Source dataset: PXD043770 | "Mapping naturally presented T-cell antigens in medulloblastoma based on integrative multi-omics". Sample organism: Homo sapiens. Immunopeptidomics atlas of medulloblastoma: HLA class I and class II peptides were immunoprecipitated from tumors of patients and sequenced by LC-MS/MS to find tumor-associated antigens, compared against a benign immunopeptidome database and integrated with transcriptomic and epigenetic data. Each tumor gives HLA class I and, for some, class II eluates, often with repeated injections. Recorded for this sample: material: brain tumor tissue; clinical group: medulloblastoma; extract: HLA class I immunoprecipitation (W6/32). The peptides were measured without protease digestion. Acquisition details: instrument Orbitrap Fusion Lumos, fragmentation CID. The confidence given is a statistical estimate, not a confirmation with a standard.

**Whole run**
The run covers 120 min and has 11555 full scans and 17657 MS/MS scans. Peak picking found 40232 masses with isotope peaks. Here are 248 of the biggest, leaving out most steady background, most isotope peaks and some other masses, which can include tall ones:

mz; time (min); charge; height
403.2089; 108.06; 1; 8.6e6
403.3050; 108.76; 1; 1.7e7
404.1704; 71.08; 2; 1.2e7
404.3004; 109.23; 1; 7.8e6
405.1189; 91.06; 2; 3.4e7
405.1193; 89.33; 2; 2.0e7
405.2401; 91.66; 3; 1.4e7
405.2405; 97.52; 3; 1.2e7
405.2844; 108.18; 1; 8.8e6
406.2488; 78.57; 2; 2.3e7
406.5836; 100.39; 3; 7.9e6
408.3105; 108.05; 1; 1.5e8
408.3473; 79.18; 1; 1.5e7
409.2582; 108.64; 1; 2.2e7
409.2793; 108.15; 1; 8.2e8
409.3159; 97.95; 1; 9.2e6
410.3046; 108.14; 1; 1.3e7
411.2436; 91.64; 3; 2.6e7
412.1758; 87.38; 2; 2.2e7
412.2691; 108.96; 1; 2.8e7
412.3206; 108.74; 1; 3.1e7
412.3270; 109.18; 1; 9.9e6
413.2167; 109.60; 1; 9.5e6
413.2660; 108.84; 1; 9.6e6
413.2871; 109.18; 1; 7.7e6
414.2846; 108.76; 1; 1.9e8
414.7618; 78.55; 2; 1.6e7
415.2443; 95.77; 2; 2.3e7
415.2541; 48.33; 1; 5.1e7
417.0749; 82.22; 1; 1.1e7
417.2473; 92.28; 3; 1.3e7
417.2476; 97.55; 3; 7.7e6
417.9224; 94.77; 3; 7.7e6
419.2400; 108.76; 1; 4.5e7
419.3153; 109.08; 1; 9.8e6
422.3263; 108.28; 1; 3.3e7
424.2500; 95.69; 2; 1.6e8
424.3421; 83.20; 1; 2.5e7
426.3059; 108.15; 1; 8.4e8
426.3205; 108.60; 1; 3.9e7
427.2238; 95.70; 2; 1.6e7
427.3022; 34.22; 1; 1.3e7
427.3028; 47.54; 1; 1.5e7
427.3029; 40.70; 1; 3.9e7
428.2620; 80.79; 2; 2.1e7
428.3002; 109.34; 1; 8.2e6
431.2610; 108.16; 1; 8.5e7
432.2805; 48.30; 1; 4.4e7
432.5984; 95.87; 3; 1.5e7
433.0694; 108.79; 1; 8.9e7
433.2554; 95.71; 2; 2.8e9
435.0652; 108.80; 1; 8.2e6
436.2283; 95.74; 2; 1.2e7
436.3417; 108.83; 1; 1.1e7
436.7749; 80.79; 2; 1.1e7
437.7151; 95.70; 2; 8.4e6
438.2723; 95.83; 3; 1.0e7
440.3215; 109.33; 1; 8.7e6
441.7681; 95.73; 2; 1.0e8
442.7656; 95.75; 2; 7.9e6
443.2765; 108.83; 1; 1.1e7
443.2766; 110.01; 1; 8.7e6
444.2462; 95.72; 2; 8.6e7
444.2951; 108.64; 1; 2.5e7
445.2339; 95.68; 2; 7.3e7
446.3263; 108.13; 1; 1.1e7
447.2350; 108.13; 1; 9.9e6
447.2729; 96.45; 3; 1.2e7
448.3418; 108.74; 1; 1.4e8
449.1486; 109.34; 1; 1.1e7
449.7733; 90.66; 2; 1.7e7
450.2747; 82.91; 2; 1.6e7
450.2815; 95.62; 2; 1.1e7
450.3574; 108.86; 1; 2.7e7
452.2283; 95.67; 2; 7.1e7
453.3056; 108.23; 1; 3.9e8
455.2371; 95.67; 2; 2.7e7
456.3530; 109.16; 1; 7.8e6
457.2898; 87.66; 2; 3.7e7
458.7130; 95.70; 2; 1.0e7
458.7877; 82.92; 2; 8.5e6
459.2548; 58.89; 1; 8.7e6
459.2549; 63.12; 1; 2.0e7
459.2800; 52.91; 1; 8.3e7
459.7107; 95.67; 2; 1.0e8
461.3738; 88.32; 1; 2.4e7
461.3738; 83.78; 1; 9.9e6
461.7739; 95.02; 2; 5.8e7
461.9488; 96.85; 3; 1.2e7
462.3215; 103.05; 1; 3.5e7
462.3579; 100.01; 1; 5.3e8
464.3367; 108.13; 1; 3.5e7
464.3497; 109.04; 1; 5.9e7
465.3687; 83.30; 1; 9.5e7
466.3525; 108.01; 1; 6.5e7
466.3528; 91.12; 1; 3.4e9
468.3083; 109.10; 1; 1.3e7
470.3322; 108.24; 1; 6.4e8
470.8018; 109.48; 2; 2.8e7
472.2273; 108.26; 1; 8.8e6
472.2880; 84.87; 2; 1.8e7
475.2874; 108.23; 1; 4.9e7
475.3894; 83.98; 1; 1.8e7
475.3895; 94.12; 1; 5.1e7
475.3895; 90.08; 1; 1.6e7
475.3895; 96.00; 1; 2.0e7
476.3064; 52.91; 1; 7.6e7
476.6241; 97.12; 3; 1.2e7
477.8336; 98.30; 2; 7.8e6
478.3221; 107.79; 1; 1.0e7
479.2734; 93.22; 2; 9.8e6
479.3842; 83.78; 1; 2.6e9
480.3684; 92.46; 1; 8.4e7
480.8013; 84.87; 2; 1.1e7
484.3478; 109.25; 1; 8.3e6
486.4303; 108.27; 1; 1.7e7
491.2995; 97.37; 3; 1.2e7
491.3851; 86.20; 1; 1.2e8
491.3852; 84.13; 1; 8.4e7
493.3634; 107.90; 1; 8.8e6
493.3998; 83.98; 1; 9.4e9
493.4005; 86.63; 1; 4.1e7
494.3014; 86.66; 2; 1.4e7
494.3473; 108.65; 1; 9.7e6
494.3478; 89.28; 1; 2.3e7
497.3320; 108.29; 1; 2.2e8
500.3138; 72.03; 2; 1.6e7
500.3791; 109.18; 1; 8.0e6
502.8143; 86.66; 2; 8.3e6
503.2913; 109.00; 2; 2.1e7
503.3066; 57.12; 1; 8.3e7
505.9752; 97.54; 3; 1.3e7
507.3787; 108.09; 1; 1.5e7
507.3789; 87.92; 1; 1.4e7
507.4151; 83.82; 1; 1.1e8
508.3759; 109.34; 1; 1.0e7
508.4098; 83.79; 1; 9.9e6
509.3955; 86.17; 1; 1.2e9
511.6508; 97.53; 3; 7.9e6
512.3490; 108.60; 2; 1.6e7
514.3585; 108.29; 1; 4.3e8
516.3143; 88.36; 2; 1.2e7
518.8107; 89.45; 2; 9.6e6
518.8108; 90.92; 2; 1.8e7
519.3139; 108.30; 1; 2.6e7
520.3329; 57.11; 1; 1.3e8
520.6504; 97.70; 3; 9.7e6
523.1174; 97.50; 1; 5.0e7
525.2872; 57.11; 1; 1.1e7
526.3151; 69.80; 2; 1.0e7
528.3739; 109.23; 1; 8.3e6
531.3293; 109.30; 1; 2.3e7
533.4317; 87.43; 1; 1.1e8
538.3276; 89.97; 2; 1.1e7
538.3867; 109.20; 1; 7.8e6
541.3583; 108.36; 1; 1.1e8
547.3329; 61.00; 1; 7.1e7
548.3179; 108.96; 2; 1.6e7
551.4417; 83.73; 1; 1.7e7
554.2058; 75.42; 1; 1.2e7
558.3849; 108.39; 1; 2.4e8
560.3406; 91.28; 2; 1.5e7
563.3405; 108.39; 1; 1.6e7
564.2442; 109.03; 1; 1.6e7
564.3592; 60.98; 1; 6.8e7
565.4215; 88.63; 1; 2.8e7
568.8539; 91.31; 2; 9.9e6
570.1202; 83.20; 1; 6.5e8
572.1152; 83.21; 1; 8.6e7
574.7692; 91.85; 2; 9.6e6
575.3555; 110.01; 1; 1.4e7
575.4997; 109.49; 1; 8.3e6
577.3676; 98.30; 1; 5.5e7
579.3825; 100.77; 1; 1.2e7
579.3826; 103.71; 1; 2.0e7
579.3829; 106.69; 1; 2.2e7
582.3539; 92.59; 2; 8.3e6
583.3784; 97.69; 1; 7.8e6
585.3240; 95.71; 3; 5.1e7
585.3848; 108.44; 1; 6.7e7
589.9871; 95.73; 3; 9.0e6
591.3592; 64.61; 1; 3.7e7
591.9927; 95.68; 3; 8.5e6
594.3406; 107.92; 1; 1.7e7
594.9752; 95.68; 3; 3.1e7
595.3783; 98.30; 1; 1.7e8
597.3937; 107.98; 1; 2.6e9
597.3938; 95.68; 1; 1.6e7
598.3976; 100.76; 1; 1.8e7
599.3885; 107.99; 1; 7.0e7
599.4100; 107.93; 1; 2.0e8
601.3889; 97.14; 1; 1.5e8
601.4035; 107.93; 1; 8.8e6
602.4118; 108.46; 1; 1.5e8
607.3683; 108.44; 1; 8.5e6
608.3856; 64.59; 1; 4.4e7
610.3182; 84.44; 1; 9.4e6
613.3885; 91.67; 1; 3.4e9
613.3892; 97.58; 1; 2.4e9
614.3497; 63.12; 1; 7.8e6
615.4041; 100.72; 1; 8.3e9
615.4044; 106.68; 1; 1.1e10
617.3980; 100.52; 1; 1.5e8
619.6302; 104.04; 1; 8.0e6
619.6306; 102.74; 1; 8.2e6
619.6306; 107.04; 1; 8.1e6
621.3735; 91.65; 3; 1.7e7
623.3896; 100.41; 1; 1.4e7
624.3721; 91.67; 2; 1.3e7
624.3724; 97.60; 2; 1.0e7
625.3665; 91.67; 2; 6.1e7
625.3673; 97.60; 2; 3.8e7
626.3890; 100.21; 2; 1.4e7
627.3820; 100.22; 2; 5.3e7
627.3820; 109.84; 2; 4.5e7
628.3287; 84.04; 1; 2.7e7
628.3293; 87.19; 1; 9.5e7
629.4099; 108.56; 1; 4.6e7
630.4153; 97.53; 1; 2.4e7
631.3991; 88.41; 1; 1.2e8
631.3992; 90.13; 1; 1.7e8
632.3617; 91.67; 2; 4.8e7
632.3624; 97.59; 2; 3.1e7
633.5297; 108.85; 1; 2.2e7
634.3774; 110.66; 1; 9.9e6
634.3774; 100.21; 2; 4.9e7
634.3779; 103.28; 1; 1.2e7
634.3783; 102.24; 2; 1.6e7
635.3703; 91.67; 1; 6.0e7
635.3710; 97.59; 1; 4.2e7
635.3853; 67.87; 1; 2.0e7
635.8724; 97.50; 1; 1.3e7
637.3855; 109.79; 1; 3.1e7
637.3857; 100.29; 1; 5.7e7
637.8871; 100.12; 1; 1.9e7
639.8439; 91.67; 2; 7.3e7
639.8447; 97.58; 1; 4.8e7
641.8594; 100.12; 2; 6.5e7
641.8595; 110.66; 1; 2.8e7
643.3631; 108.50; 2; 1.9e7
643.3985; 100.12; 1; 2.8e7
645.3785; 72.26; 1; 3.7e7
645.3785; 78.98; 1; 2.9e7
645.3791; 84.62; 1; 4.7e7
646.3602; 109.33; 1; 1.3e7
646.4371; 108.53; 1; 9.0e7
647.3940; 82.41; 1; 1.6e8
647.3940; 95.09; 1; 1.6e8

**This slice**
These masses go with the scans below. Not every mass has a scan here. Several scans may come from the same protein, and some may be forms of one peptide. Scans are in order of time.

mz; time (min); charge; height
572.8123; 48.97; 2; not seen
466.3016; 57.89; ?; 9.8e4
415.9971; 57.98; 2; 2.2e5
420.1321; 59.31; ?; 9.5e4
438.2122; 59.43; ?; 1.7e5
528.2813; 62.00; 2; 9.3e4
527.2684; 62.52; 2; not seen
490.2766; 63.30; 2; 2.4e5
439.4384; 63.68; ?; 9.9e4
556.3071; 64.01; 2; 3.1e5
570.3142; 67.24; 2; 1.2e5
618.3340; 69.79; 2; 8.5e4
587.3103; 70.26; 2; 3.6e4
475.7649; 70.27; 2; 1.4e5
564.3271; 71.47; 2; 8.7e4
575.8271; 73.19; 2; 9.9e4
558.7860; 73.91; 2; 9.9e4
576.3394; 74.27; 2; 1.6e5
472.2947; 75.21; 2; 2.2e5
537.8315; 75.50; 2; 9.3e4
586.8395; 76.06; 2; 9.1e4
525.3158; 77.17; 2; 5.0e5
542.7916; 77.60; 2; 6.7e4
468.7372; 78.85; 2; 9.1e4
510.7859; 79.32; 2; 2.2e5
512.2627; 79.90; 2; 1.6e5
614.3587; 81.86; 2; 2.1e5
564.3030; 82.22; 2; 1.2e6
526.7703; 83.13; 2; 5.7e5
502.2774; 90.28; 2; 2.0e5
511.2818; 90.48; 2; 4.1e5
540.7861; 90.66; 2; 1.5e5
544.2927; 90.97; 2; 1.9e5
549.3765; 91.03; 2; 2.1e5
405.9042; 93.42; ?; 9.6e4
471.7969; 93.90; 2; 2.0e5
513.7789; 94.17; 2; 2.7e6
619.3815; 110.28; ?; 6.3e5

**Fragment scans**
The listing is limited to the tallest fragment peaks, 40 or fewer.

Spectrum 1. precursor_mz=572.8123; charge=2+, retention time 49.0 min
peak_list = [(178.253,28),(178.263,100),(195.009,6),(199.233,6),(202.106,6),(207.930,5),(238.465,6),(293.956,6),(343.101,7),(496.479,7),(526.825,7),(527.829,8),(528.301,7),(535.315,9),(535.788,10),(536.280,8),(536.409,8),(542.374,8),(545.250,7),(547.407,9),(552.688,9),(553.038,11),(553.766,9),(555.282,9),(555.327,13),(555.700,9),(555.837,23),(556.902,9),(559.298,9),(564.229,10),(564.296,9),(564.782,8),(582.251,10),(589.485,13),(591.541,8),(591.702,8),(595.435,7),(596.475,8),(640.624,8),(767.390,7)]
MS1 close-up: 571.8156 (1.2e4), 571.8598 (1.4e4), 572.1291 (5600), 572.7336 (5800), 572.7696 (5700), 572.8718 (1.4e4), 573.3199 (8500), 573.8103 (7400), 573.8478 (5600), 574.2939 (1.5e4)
Sequence: no reliable match

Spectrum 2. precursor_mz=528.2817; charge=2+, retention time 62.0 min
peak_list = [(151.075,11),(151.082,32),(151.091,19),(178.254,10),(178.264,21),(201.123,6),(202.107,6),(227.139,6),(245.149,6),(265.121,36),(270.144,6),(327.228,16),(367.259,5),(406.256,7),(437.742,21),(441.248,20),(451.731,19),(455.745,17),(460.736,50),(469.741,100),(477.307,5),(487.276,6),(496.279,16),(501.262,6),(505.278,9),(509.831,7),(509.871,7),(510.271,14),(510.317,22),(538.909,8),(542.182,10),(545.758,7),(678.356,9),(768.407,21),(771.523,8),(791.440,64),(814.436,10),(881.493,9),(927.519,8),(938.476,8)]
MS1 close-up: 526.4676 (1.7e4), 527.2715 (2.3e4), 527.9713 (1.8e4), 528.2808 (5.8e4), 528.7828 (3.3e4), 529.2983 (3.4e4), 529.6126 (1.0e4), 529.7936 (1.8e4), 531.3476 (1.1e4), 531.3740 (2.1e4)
Sequence: SSLSRFLM(+15.99)V (prob. 0.99)
Ions assigned:
| m/z | ion |
|---|---|
| 201.12 | y2-CH4SO |
| 265.12 | y2 |
| 270.14 | b3-H2O |
| 441.25 | y7++ |
| 460.74 | b8-H2O++ |
| 469.74 | b8++ |
| 496.28 | precursor-CH4SO++ |
| 678.36 | b6 |
| 768.41 | y6 |
| 791.44 | b7 |
| 881.49 | y7 |
| 938.48 | b8 |

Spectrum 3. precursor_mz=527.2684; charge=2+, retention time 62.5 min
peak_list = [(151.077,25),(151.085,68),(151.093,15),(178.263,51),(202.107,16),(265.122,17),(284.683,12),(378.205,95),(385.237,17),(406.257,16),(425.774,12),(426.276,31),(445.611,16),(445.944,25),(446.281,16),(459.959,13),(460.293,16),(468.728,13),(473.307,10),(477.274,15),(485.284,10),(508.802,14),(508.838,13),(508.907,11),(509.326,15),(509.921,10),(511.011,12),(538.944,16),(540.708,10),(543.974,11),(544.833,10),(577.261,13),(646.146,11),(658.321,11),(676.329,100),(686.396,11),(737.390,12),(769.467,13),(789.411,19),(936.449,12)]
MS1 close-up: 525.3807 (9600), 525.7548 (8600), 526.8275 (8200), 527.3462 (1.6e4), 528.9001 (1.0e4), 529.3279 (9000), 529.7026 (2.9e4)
Sequence: TTNPYVLM(+15.99)V (prob. 0.99)
Ions assigned:
| m/z | ion |
|---|---|
| 265.12 | y2 |
| 378.21 | y3 |
| 477.27 | y4 |
| 577.26 | b5 |
| 658.32 | b6-H2O |
| 676.33 | b6 |
| 737.39 | y6 |
| 789.41 | b7 |
| 936.45 | b8 |

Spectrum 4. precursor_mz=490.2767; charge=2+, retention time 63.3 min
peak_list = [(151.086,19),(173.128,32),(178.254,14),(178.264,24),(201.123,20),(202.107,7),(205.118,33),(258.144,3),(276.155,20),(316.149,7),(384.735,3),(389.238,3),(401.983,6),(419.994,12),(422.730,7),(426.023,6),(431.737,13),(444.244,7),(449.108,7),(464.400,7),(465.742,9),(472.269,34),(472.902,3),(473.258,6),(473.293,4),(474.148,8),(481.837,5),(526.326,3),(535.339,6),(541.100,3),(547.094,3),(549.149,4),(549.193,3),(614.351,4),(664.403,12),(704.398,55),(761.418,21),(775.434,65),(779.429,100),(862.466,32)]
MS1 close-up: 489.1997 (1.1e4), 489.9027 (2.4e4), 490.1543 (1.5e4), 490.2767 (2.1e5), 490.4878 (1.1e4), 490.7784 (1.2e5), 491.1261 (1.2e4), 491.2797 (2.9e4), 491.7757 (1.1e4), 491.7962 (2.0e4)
Sequence: SLDKFLASV (prob. 0.99)
Ions assigned:
| m/z | ion |
|---|---|
| 173.13 | a2 |
| 201.12 | b2 |
| 205.12 | y2 |
| 258.14 | y3-H2O |
| 276.16 | y3 |
| 316.15 | b3 |
| 389.24 | y4 |
| 422.73 | b8-H2O++ |
| 431.74 | b8++ |
| 444.24 | b4 |
| 664.40 | y6 |
| 704.40 | b6 |
| 761.42 | y7-H2O |
| 775.43 | b7 |
| 779.43 | y7 |
| 862.47 | b8 |

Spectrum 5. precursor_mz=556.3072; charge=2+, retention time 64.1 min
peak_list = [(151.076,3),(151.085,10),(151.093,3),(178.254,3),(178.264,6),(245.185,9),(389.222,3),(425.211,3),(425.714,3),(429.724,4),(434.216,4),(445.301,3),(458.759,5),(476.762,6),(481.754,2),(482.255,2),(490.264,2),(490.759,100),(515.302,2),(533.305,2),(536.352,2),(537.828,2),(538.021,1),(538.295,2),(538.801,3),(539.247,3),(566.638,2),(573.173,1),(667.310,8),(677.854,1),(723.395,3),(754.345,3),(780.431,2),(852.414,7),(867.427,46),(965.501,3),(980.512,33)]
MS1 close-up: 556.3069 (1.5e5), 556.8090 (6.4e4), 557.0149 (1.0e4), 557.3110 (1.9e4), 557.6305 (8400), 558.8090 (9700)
Sequence: KIM(+15.99)DYSLLL (prob. 0.99)
Ions assigned:
| m/z | ion |
|---|---|
| 245.19 | y2 |
| 389.22 | b3 |
| 425.21 | b7-H2O++ |
| 425.71 | b7-H2O++ isotope |
| 434.22 | b7++ |
| 445.30 | y4 |
| 481.75 | b8-H2O++ |
| 482.26 | b8-H2O++ isotope |
| 490.76 | b8++ |
| 667.31 | b5 |
| 723.40 | y6 |
| 754.35 | b6 |
| 852.41 | y7-H2O |
| 867.43 | b7 |
| 965.50 | y8-H2O |
| 980.51 | b8 |

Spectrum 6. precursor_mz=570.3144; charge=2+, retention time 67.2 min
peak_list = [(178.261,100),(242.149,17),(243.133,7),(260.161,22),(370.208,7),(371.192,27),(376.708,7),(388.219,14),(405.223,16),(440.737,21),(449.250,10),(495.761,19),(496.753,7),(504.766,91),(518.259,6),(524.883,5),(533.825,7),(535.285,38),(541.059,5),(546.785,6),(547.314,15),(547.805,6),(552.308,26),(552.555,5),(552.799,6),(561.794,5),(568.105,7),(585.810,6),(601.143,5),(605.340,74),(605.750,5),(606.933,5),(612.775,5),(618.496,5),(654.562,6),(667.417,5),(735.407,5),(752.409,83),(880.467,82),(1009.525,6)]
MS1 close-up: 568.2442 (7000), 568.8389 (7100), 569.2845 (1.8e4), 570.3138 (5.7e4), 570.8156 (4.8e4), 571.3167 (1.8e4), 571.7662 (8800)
Sequence: RTFSLFQQL (prob. 0.99)
Ions assigned:
| m/z | ion |
|---|---|
| 242.15 | y2-H2O |
| 243.13 | y2-NH3 |
| 260.16 | y2 |
| 370.21 | y3-H2O |
| 371.19 | y3-NH3 |
| 376.71 | b6++ |
| 388.22 | y3 |
| 405.22 | b3 |
| 440.74 | b7++ |
| 495.76 | b8-H2O++ |
| 504.77 | b8++ |
| 518.26 | y4-NH3 |
| 535.29 | y4 |
| 605.34 | b5 |
| 735.41 | y6 |
| 752.41 | b6 |
| 880.47 | b7 |

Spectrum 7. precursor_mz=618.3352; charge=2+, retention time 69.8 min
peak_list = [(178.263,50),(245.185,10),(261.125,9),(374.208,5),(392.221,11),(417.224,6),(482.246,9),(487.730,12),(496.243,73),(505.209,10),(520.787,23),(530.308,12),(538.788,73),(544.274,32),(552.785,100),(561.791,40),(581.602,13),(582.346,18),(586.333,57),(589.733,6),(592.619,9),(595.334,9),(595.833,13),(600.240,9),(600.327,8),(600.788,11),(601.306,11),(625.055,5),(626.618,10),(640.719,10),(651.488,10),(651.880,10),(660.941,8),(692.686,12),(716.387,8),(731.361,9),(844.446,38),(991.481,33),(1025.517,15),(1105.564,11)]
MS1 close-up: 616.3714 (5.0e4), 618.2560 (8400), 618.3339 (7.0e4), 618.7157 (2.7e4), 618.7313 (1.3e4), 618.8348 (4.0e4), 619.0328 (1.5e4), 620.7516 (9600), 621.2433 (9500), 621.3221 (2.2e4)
Sequence: LPYRWQM(+15.99)LI (prob. 0.99)
Ions assigned:
| m/z | ion |
|---|---|
| 245.19 | y2 |
| 261.13 | internal PY |
| 374.21 | b3 |
| 392.22 | y3 |
| 417.22 | internal PYR |
| 487.73 | b7-NH3++ |
| 496.24 | b7++ |
| 530.31 | b4 |
| 544.27 | b8-NH3++ |
| 552.79 | b8++ |
| 561.79 | y8++ |
| 586.33 | precursor-CH4SO++ |
| 716.39 | b5 |
| 731.36 | internal PYRWQ |
| 844.45 | b6 |
| 991.48 | b7 |
| 1025.52 | y7 |

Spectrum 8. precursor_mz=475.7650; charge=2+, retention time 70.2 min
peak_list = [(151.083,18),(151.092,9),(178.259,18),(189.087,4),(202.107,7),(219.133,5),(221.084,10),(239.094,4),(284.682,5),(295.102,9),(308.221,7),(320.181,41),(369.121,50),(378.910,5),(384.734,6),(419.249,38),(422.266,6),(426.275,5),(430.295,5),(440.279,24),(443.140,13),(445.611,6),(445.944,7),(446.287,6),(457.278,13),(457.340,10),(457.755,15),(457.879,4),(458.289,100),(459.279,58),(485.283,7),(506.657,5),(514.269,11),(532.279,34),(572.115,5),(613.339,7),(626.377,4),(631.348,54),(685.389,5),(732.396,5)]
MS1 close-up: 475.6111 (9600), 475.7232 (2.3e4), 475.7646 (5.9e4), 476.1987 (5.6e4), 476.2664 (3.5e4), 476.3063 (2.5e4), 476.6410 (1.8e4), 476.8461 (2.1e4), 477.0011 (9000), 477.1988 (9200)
Sequence: GLM(+15.99)TIVTSL (prob. 0.45); ISSLMVTSL (prob. 0.25); LVTSMVTSL (prob. 0.15)
The evidence is split between these peptides.
Ions assigned, assuming the first:
| m/z | ion |
|---|---|
| 219.13 | y2 |
| 320.18 | y3 |
| 419.25 | y4 |
| 514.27 | b5-H2O |
| 532.28 | b5 |
| 613.34 | b6-H2O |
| 631.35 | b6 |
| 732.40 | b7 |

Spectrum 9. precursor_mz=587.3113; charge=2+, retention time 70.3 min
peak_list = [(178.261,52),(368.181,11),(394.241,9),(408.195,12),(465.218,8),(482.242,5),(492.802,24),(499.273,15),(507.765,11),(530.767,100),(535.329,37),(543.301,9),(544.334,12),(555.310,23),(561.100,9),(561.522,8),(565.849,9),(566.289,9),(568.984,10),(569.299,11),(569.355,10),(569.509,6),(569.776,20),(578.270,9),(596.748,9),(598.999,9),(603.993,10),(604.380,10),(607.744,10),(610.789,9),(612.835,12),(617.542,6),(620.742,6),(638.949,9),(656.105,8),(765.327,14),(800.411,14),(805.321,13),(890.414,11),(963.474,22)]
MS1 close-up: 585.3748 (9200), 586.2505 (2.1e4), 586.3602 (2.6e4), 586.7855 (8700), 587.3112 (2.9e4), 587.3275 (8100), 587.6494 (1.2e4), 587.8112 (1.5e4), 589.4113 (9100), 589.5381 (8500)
Sequence: IPYFRAM(+15.99)FL (prob. 0.90)
Ions assigned:
| m/z | ion |
|---|---|
| 408.20 | y3-H2O |
| 482.24 | y7++ |
| 530.77 | y8++ |
| 555.31 | precursor-CH4SO++ |
| 800.41 | y6 |
| 963.47 | y7 |

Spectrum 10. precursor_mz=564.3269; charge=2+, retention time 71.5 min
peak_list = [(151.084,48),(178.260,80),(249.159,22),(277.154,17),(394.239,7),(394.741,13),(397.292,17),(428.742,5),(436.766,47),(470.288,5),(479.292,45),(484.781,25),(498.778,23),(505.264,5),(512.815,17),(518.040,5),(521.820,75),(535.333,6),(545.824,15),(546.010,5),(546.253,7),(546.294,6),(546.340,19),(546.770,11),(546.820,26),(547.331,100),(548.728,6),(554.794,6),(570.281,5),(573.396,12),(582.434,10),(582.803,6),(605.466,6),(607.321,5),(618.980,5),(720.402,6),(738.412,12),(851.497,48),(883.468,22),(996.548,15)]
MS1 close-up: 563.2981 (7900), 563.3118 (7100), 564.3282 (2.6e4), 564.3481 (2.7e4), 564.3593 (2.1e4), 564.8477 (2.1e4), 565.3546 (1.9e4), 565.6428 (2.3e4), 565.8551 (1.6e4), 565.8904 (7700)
Sequence: YLLDQHILI (prob. 0.99)
Ions assigned:
| m/z | ion |
|---|---|
| 249.16 | a2 |
| 277.15 | b2 |
| 498.78 | b8++ |
| 505.26 | b4 |
| 720.40 | y6-H2O |
| 738.41 | y6 |
| 851.50 | y7 |
| 883.47 | b7 |
| 996.55 | b8 |

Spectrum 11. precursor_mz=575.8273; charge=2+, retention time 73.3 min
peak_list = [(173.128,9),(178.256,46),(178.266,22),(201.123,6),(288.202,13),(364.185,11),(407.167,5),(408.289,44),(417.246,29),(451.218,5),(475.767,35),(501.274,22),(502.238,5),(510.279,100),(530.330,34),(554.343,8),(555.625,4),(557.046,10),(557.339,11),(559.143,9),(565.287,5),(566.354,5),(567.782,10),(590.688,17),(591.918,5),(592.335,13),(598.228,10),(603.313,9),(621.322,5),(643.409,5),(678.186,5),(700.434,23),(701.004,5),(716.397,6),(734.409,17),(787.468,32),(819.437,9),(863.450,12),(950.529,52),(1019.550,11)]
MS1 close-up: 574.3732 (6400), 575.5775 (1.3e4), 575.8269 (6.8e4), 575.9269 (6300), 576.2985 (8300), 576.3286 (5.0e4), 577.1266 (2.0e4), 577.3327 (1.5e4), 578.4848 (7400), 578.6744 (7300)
Sequence: SLYSGLLERL (prob. 0.99)
Ions assigned:
| m/z | ion |
|---|---|
| 173.13 | a2 |
| 201.12 | b2 |
| 288.20 | y2 |
| 364.19 | b3 |
| 417.25 | y3 |
| 451.22 | b4 |
| 475.77 | y8++ |
| 501.27 | b9-H2O++ |
| 510.28 | b9++ |
| 530.33 | y4 |
| 603.31 | b6-H2O |
| 621.32 | b6 |
| 643.41 | y5 |
| 700.43 | y6 |
| 716.40 | b7-H2O |
| 734.41 | b7 |
| 787.47 | y7 |
| 863.45 | b8 |
| 950.53 | y8 |
| 1019.55 | b9 |

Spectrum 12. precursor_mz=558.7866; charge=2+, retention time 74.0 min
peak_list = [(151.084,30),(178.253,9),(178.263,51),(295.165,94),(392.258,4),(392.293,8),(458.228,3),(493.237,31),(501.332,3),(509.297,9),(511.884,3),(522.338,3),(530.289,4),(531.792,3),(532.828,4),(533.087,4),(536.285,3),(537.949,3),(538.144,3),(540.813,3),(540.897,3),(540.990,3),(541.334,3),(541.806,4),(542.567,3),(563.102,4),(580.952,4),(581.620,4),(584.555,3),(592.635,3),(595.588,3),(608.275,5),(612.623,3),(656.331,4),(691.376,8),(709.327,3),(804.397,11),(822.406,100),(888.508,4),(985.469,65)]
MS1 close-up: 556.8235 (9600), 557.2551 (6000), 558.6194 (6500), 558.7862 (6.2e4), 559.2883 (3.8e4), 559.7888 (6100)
Sequence: FIAEM(+15.99)TIYI (prob. 0.99)
Ions assigned:
| m/z | ion |
|---|---|
| 295.17 | y2 |
| 509.30 | y4 |
| 608.28 | b5 |
| 656.33 | y5 |
| 709.33 | b6 |
| 804.40 | b7-H2O |
| 822.41 | b7 |
| 985.47 | b8 |

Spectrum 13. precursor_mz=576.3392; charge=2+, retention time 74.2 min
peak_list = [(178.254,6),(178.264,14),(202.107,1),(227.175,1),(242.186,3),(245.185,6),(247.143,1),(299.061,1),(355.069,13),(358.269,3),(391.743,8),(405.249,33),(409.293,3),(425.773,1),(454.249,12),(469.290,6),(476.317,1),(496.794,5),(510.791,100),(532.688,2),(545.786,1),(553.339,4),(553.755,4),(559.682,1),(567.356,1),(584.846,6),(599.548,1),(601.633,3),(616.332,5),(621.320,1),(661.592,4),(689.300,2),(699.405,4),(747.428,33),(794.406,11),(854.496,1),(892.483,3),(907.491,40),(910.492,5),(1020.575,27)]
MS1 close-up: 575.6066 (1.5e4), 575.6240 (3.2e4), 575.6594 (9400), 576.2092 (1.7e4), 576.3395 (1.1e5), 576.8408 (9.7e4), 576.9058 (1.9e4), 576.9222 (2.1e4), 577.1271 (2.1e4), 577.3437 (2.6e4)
Sequence: KIYPYELLL (prob. 0.99)
Ions assigned:
| m/z | ion |
|---|---|
| 227.18 | y2-H2O |
| 242.19 | b2 |
| 245.19 | y2 |
| 358.27 | y3 |
| 405.25 | b3 |
| 454.25 | b7++ |
| 510.79 | b8++ |
| 616.33 | internal PYELL |
| 747.43 | y6 |
| 794.41 | b6 |
| 892.48 | y7-H2O |
| 907.49 | b7 |
| 910.49 | y7 |
| 1020.58 | b8 |

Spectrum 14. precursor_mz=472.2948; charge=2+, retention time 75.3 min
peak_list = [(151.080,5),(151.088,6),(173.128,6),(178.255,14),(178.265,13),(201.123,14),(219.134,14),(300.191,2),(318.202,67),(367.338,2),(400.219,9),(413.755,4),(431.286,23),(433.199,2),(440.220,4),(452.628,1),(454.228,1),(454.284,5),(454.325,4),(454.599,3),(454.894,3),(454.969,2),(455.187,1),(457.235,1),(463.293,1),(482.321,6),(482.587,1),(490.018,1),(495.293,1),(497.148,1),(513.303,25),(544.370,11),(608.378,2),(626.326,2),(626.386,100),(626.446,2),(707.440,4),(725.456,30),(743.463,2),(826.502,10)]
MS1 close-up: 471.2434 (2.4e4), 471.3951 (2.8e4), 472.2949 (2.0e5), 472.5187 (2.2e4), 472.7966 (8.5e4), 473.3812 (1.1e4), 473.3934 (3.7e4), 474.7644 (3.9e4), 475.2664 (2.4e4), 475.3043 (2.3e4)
Sequence: SIAQIIVTV (prob. 0.99)
Ions assigned:
| m/z | ion |
|---|---|
| 173.13 | a2 |
| 201.12 | b2 |
| 219.13 | y2 |
| 300.19 | y3-H2O |
| 318.20 | y3 |
| 400.22 | b4 |
| 431.29 | y4 |
| 463.29 | precursor-H2O++ |
| 495.29 | b5-H2O |
| 513.30 | b5 |
| 544.37 | y5 |
| 608.38 | b6-H2O |
| 626.39 | b6 |
| 707.44 | b7-H2O |
| 725.46 | b7 |
| 743.46 | y7 |
| 826.50 | b8 |

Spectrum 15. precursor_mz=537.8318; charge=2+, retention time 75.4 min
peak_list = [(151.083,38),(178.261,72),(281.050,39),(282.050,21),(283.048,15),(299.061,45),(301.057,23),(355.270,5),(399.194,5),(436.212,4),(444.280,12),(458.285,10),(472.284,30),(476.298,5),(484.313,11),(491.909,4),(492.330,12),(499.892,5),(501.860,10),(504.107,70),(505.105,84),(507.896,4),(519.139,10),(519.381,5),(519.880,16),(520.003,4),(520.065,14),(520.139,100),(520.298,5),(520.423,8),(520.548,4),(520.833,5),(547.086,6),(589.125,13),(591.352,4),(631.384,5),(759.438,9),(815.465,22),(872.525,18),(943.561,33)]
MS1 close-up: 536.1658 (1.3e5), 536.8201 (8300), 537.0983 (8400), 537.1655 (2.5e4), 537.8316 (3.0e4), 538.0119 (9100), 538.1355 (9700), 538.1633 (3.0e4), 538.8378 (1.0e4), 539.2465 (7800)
Sequence: KLLEFQLAL (prob. 0.99)
Ions assigned:
| m/z | ion |
|---|---|
| 355.27 | b3 |
| 444.28 | y4 |
| 472.28 | b8++ |
| 484.31 | b4 |
| 591.35 | y5 |
| 631.38 | b5 |
| 759.44 | b6 |
| 815.47 | y7-H2O |
| 872.53 | b7 |
| 943.56 | b8 |

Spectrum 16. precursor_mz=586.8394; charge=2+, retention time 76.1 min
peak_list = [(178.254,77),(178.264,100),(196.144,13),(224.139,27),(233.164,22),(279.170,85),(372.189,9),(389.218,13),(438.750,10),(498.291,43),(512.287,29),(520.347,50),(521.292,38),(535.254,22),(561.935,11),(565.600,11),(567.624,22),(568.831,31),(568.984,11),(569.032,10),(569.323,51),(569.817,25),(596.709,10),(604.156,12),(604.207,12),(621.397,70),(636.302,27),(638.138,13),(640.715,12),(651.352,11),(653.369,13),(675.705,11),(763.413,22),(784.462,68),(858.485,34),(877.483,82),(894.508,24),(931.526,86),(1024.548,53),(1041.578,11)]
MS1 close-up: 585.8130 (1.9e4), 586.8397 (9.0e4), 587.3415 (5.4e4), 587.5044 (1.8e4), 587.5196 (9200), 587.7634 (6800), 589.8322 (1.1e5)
Sequence: QLFYTKIFL (prob. 0.99)
Ions assigned:
| m/z | ion |
|---|---|
| 224.14 | b2-H2O |
| 279.17 | y2 |
| 372.19 | b3-NH3 |
| 389.22 | b3 |
| 438.75 | b7-H2O++ |
| 512.29 | b8-H2O++ |
| 520.35 | y4 |
| 521.29 | b8++ |
| 535.25 | b4-NH3 |
| 621.40 | y5 |
| 636.30 | b5-NH3 |
| 763.41 | b6-H2O |
| 784.46 | y6 |
| 877.48 | b7-NH3 |
| 894.51 | b7 |
| 931.53 | y7 |
| 1024.55 | b8-NH3 |
| 1041.58 | b8 |

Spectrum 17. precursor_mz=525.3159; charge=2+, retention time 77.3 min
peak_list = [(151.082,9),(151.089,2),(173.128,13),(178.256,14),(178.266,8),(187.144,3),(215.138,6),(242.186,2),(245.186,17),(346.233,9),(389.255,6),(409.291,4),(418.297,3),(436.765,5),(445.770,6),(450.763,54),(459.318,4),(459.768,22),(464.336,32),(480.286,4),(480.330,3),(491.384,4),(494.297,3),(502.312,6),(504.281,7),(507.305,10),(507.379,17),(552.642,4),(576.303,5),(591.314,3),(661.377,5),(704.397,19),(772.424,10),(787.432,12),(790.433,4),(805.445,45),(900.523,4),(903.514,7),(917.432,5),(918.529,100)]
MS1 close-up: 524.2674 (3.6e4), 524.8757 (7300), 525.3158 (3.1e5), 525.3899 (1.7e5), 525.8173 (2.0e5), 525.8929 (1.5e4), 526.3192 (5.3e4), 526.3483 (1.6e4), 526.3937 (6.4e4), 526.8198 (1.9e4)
Sequence: KLFDSLTLL (prob. 0.99)
Ions assigned:
| m/z | ion |
|---|---|
| 187.14 | internal LT-CO |
| 215.14 | internal LT |
| 242.19 | b2 |
| 245.19 | y2 |
| 346.23 | y3 |
| 389.26 | b3 |
| 450.76 | b8-H2O++ |
| 459.32 | y4 |
| 459.77 | b8++ |
| 504.28 | b4 |
| 591.31 | b5 |
| 661.38 | y6 |
| 704.40 | b6 |
| 787.43 | b7-H2O |
| 790.43 | y7-H2O |
| 805.45 | b7 |
| 900.52 | b8-H2O |
| 903.51 | y8-H2O |
| 918.53 | b8 |

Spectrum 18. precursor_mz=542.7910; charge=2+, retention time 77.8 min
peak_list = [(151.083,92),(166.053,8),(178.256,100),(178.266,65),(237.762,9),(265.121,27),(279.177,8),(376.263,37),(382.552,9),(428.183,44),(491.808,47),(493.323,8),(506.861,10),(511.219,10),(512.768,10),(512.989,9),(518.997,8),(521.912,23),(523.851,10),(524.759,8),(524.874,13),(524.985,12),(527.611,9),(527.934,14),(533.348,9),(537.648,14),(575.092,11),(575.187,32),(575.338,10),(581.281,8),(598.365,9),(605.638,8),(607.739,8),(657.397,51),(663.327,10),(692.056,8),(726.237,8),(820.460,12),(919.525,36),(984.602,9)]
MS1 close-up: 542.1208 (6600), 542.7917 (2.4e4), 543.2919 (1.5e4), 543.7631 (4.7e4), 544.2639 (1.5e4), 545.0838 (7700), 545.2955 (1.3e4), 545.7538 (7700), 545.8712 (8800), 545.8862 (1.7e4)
Sequence: FPTVVIYVM(+15.99) (prob. 0.90)
Ions assigned:
| m/z | ion |
|---|---|
| 166.05 | y1 |
| 265.12 | y2 |
| 428.18 | y3 |
| 657.40 | b6 |
| 820.46 | b7 |
| 919.53 | b8 |

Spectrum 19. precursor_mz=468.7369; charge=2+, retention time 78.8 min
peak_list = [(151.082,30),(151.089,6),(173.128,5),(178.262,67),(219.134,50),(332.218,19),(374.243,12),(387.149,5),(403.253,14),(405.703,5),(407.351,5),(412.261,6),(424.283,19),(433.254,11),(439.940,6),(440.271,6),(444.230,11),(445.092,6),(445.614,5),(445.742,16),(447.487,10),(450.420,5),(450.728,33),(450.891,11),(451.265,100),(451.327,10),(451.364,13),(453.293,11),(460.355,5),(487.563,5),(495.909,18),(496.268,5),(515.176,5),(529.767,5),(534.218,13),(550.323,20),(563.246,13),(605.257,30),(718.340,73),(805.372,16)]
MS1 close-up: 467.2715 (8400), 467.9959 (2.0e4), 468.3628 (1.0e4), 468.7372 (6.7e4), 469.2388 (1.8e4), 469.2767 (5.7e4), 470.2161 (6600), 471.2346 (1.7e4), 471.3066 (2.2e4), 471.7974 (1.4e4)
Sequence: DAAEFAISI (prob. 0.99)
Ions assigned:
| m/z | ion |
|---|---|
| 219.13 | y2 |
| 332.22 | y3 |
| 387.15 | b4 |
| 403.25 | y4 |
| 534.22 | b5 |
| 550.32 | y5 |
| 605.26 | b6 |
| 718.34 | b7 |
| 805.37 | b8 |

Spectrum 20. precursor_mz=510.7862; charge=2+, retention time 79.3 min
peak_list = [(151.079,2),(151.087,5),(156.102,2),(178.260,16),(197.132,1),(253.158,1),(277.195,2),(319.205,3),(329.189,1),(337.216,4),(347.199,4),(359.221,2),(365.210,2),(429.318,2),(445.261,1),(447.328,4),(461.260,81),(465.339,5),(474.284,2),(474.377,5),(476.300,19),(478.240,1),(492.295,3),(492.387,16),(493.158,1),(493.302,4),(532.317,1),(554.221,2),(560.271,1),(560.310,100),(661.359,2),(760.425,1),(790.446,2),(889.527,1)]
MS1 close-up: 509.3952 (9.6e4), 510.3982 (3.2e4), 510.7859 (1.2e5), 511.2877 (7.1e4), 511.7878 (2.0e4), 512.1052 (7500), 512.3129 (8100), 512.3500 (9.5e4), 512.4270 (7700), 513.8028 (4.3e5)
Sequence: SLM(+15.99)LVTVEL (prob. 0.75)
Ions assigned:
| m/z | ion |
|---|---|
| 461.26 | y4 |
| 532.32 | a5 |
| 560.31 | b5 |
| 661.36 | b6 |
| 760.43 | b7 |

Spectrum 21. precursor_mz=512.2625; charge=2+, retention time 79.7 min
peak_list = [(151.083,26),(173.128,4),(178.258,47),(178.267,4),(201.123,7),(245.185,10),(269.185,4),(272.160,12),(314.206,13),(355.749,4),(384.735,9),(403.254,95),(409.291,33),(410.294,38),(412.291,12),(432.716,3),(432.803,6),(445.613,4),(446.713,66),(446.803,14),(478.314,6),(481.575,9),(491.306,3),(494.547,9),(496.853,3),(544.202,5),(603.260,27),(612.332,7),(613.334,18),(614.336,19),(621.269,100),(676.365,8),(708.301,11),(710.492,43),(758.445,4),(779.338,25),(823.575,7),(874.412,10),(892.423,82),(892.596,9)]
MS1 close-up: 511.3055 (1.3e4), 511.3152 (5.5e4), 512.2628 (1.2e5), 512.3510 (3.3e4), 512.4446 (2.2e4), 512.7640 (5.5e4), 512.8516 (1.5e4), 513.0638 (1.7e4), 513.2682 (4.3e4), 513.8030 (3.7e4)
Sequence: SLM(+15.99)SWSAIL (prob. 0.99)
Ions assigned:
| m/z | ion |
|---|---|
| 173.13 | a2 |
| 201.12 | b2 |
| 245.19 | y2 |
| 272.16 | internal SAI |
| 403.25 | y4 |
| 603.26 | b5-H2O |
| 621.27 | b5 |
| 676.37 | y6 |
| 708.30 | b6 |
| 779.34 | b7 |
| 874.41 | b8-H2O |
| 892.42 | b8 |

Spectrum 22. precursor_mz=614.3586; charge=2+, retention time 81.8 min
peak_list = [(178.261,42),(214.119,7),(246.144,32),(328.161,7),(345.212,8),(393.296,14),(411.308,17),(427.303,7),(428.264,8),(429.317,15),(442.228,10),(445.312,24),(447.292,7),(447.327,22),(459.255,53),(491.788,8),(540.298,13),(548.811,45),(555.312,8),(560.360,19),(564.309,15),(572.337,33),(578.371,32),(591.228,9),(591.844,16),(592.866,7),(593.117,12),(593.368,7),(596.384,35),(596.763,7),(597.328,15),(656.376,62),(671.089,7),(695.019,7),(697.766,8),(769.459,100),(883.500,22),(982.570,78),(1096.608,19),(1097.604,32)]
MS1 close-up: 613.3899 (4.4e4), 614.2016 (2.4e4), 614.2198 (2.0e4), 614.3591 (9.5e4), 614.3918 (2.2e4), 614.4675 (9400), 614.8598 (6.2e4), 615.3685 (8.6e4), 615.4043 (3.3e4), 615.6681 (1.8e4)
Sequence: KLWDIINVNI (prob. 0.99)
Ions assigned:
| m/z | ion |
|---|---|
| 214.12 | internal NV |
| 246.14 | y2 |
| 328.16 | internal NVN |
| 345.21 | y3 |
| 428.26 | b3 |
| 442.23 | y4-NH3 |
| 459.26 | y4 |
| 491.79 | b8++ |
| 540.30 | b9-NH3++ |
| 548.81 | b9++ |
| 555.31 | y5-NH3 |
| 572.34 | y5 |
| 656.38 | b5 |
| 769.46 | b6 |
| 883.50 | b7 |
| 982.57 | b8 |
| 1096.61 | b9 |

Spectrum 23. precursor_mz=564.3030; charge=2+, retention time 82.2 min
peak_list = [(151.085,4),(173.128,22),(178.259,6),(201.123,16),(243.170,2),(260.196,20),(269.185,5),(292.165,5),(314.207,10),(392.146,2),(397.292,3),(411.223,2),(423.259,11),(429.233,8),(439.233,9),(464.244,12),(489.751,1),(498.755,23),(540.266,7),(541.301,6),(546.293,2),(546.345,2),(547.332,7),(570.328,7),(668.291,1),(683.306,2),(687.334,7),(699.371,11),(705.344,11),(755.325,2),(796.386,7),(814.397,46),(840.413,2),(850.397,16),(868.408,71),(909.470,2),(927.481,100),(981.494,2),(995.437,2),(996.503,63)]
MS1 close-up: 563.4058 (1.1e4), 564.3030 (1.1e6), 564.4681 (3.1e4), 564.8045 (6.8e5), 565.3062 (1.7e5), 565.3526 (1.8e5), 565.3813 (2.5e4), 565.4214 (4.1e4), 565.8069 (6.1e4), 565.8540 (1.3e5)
Sequence: SLLDEFYKL (prob. 0.99)
Ions assigned:
| m/z | ion |
|---|---|
| 173.13 | a2 |
| 201.12 | b2 |
| 243.17 | y2-NH3 |
| 260.20 | y2 |
| 292.17 | internal YK |
| 314.21 | b3 |
| 392.15 | internal DEF |
| 411.22 | b4-H2O |
| 423.26 | y3 |
| 429.23 | b4 |
| 439.23 | internal FYK |
| 464.24 | y7++ |
| 489.75 | b8-H2O++ |
| 498.76 | b8++ |
| 540.27 | b5-H2O |
| 570.33 | y4 |
| 687.33 | b6-H2O |
| 699.37 | y5 |
| 705.34 | b6 |
| 796.39 | y6-H2O |
| 814.40 | y6 |
| 840.41 | a7 |
| 850.40 | b7-H2O |
| 868.41 | b7 |
| 909.47 | y7-H2O |
| 927.48 | y7 |
| 996.50 | b8 |

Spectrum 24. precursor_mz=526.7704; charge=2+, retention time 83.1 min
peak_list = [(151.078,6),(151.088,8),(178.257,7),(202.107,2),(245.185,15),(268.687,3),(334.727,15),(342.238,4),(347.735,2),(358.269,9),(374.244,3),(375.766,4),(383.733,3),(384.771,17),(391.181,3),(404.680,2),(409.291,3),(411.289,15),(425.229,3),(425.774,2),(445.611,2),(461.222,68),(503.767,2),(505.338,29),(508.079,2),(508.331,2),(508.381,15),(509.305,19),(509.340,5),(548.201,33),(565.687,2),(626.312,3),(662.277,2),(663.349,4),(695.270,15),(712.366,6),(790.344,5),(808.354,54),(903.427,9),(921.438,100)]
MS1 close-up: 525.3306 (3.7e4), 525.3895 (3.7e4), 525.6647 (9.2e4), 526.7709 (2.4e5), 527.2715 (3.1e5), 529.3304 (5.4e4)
Sequence: SPM(+15.99)DTFLLI (prob. 0.98)
Ions assigned:
| m/z | ion |
|---|---|
| 245.19 | y2 |
| 358.27 | y3 |
| 374.24 | internal FLL |
| 505.34 | y4 |
| 548.20 | b5 |
| 695.27 | b6 |
| 790.34 | b7-H2O |
| 808.35 | b7 |
| 903.43 | b8-H2O |
| 921.44 | b8 |

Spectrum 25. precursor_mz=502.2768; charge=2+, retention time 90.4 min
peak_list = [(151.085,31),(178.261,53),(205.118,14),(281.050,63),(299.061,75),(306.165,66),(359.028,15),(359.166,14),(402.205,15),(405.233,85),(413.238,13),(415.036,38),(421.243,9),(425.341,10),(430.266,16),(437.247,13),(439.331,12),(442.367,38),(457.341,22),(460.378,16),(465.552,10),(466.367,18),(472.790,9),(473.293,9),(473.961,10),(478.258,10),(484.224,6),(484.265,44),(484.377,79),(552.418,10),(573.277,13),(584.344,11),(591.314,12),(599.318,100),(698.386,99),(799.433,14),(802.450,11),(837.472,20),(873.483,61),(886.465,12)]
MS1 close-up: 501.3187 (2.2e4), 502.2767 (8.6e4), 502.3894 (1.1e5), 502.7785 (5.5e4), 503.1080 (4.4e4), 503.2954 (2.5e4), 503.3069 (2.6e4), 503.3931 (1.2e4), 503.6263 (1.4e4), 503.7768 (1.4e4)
Sequence: ALLDWVTSV (prob. 0.99)
Ions assigned:
| m/z | ion |
|---|---|
| 205.12 | y2 |
| 306.17 | y3 |
| 405.23 | y4 |
| 413.24 | b4 |
| 591.31 | y5 |
| 599.32 | b5 |
| 698.39 | b6 |
| 799.43 | b7 |
| 886.47 | b8 |

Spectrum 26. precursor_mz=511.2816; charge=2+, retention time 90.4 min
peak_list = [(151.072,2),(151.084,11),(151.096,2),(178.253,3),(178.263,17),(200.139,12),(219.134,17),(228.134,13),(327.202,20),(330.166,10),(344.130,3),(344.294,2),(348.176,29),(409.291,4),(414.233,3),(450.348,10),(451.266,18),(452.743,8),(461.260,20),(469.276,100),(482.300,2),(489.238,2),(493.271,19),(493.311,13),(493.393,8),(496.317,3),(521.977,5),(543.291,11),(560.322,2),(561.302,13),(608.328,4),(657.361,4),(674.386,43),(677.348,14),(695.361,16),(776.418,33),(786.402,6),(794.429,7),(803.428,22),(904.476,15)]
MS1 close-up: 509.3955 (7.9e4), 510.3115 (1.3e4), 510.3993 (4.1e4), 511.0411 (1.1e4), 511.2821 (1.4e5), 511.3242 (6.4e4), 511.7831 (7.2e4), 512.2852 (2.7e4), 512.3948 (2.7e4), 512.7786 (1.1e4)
Sequence: NLVSFLETV (prob. 0.99)
Ions assigned:
| m/z | ion |
|---|---|
| 200.14 | a2 |
| 219.13 | y2 |
| 228.13 | b2 |
| 327.20 | b3 |
| 330.17 | y3-H2O |
| 348.18 | y3 |
| 414.23 | b4 |
| 461.26 | y4 |
| 543.29 | b5-H2O |
| 561.30 | b5 |
| 608.33 | y5 |
| 657.36 | b6-NH3 |
| 674.39 | b6 |
| 677.35 | y6-H2O |
| 695.36 | y6 |
| 776.42 | y7-H2O |
| 786.40 | b7-NH3 |
| 794.43 | y7 |
| 803.43 | b7 |
| 904.48 | b8 |

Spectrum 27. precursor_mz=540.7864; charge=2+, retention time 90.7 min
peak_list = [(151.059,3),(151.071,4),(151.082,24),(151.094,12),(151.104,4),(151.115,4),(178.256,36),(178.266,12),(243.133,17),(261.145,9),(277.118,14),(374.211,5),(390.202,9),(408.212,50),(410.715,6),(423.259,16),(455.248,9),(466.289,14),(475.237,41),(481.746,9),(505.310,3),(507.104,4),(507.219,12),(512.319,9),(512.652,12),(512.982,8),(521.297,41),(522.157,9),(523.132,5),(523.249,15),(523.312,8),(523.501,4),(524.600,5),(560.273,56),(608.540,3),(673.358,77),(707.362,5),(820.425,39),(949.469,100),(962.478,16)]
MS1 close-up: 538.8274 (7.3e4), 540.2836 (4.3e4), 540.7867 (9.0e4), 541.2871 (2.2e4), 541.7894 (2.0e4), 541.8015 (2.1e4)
Sequence: M(+15.99)LIGEIFEL (prob. 0.99)
Ions assigned:
| m/z | ion |
|---|---|
| 243.13 | y2-H2O |
| 261.15 | y2 |
| 277.12 | internal FE |
| 374.21 | b3 |
| 390.20 | y3-H2O |
| 408.21 | y3 |
| 521.30 | y4 |
| 560.27 | b5 |
| 673.36 | b6 |
| 707.36 | y6 |
| 820.43 | b7 |
| 949.47 | b8 |

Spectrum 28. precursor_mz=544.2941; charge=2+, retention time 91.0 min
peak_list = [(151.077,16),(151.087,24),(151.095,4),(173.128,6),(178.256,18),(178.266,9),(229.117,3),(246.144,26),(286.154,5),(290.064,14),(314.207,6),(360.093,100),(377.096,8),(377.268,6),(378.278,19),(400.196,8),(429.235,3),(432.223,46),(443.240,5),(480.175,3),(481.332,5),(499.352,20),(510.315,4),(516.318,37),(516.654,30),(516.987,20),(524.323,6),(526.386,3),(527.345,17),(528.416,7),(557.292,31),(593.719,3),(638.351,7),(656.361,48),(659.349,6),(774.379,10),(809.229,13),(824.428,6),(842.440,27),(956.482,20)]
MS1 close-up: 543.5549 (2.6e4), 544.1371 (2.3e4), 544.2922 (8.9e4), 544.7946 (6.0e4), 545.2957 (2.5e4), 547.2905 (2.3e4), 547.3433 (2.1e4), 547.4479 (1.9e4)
Sequence: SILDQVWNI (prob. 0.99)
Ions assigned:
| m/z | ion |
|---|---|
| 173.13 | a2 |
| 229.12 | y2-NH3 |
| 246.14 | y2 |
| 314.21 | b3 |
| 400.20 | internal VWN |
| 429.24 | b4 |
| 432.22 | y3 |
| 557.29 | b5 |
| 638.35 | b6-H2O |
| 656.36 | b6 |
| 659.35 | y5 |
| 774.38 | y6 |
| 824.43 | b7-H2O |
| 842.44 | b7 |
| 956.48 | b8 |

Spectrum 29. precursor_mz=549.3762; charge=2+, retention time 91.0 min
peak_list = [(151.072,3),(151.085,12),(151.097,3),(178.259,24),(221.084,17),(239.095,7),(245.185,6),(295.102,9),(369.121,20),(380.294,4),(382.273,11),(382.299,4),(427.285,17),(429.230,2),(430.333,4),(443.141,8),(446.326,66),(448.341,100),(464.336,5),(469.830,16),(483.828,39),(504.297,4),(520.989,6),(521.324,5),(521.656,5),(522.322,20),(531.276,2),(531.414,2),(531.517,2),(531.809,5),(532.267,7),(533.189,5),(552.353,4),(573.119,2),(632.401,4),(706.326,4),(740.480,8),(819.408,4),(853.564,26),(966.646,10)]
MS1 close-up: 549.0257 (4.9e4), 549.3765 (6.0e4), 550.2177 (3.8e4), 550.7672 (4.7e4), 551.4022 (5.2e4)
Sequence: LPLRLFLII (prob. 0.90)
Ions assigned:
| m/z | ion |
|---|---|
| 245.19 | y2 |
| 427.29 | b7++ |
| 483.83 | b8++ |
| 740.48 | b6 |
| 853.56 | b7 |
| 966.65 | b8 |

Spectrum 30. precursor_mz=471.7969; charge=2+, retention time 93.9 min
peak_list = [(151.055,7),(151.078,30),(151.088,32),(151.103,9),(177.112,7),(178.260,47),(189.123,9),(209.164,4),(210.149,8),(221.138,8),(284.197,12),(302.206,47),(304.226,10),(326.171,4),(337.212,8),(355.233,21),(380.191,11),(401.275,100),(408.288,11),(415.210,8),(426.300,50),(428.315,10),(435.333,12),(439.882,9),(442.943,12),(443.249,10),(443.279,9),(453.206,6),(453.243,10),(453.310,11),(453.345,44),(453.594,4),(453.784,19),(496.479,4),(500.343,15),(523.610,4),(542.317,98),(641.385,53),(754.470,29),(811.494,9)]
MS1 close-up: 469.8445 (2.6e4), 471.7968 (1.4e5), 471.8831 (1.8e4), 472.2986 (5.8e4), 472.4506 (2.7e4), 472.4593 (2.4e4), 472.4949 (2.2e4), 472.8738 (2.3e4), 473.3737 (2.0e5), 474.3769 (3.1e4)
Sequence: SLIEVVIGL (prob. 0.98)
Ions assigned:
| m/z | ion |
|---|---|
| 189.12 | y2 |
| 284.20 | y3-H2O |
| 302.21 | y3 |
| 401.28 | y4 |
| 443.25 | b4 |
| 500.34 | y5 |
| 542.32 | b5 |
| 641.39 | b6 |
| 754.47 | b7 |
| 811.49 | b8 |

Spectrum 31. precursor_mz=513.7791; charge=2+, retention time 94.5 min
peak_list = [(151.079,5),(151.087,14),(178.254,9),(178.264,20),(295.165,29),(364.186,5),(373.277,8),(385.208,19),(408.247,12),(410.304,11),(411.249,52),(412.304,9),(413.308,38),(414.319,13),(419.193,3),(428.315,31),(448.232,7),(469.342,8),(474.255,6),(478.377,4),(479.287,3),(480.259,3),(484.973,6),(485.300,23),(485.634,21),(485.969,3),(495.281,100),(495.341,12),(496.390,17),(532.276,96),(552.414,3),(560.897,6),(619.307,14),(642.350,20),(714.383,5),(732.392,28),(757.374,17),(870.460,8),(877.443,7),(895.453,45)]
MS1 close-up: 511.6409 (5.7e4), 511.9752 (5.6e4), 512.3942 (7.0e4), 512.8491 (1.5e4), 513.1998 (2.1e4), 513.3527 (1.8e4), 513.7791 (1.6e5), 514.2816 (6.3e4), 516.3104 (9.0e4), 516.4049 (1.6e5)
Sequence: GVIDFSLYL (prob. 0.99)
Ions assigned:
| m/z | ion |
|---|---|
| 295.17 | y2 |
| 364.19 | internal SLY |
| 385.21 | b4 |
| 408.25 | y3 |
| 495.28 | y4 |
| 532.28 | b5 |
| 619.31 | b6 |
| 642.35 | y5 |
| 714.38 | b7-H2O |
| 732.39 | b7 |
| 757.37 | y6 |
| 870.46 | y7 |
| 877.44 | b8-H2O |
| 895.45 | b8 |

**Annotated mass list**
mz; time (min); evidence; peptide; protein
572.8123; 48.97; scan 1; unassigned; -
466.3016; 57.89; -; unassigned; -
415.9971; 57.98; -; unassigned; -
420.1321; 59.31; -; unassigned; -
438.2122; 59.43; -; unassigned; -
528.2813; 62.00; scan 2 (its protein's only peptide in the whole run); SSLSRFLM(+15.99)V; HERPUD1 (rests on one peptide)
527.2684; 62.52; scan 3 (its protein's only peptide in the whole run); TTNPYVLM(+15.99)V; LCP2 (rests on one peptide)
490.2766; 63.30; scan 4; SLDKFLASV; HBA1 (or a close relative)
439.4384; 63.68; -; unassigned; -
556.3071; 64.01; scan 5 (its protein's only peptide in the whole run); KIM(+15.99)DYSLLL; PIP5K1B (or a close relative) (rests on one peptide)
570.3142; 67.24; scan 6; RTFSLFQQL; STAT1
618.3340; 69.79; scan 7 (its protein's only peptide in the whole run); LPYRWQM(+15.99)LI; ZC3HAV1 (rests on one peptide)
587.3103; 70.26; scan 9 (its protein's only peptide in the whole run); IPYFRAM(+15.99)FL; KLHL8 (rests on one peptide)
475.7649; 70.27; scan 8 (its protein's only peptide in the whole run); GLM(+15.99)TIVTSL (only a guess); CCL24, if the peptide is right (rests on one peptide)
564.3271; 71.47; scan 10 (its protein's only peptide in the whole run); YLLDQHILI; INPP5D (rests on one peptide)
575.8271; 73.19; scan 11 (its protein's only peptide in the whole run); SLYSGLLERL; LRRC32 (rests on one peptide)
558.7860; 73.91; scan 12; FIAEM(+15.99)TIYI; DHX9
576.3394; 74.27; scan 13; KIYPYELLL; ABLIM3
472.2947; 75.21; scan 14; SIAQIIVTV; ABCG2
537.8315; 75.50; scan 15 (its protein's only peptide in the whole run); KLLEFQLAL; STIP1 (rests on one peptide)
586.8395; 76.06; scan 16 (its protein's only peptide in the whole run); QLFYTKIFL; PLOD1 (rests on one peptide)
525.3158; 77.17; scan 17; KLFDSLTLL; ABCG2
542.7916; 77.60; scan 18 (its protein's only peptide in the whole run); FPTVVIYVM(+15.99); GPN1 (rests on one peptide)
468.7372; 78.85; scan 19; DAAEFAISI; VAV1
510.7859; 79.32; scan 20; SLM(+15.99)LVTVEL (uncertain); AP3B1, if the peptide is right
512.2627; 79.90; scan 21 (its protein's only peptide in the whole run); SLM(+15.99)SWSAIL; IFI6 (rests on one peptide)
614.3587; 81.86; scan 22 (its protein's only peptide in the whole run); KLWDIINVNI; HSDL1 (rests on one peptide)
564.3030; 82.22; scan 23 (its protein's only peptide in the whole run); SLLDEFYKL; CAPRIN1 (rests on one peptide)
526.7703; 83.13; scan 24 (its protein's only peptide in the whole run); SPM(+15.99)DTFLLI; LILRB4 (rests on one peptide)
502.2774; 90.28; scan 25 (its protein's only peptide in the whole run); ALLDWVTSV; MACF1 (rests on one peptide)
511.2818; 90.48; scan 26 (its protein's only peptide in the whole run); NLVSFLETV; TWSG1 (rests on one peptide)
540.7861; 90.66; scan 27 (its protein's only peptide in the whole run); M(+15.99)LIGEIFEL; SNX25 (or a close relative) (rests on one peptide)
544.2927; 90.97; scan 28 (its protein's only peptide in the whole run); SILDQVWNI; LYAR (rests on one peptide)
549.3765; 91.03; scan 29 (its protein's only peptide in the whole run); LPLRLFLII; SCD (rests on one peptide)
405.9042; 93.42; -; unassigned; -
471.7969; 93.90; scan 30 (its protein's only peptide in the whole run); SLIEVVIGL; SLC23A2 (rests on one peptide)
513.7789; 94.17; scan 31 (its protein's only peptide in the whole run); GVIDFSLYL; RUFY1 (rests on one peptide)
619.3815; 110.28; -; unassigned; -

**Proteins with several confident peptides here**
- Scans 14 and 17: 2 peptides of Broad substrate specificity ATP-binding cassette transporter ABCG2 (ABCG2, Q9UNQ0). These scans cover residues 251-259 and 395-403 of its 655 residues.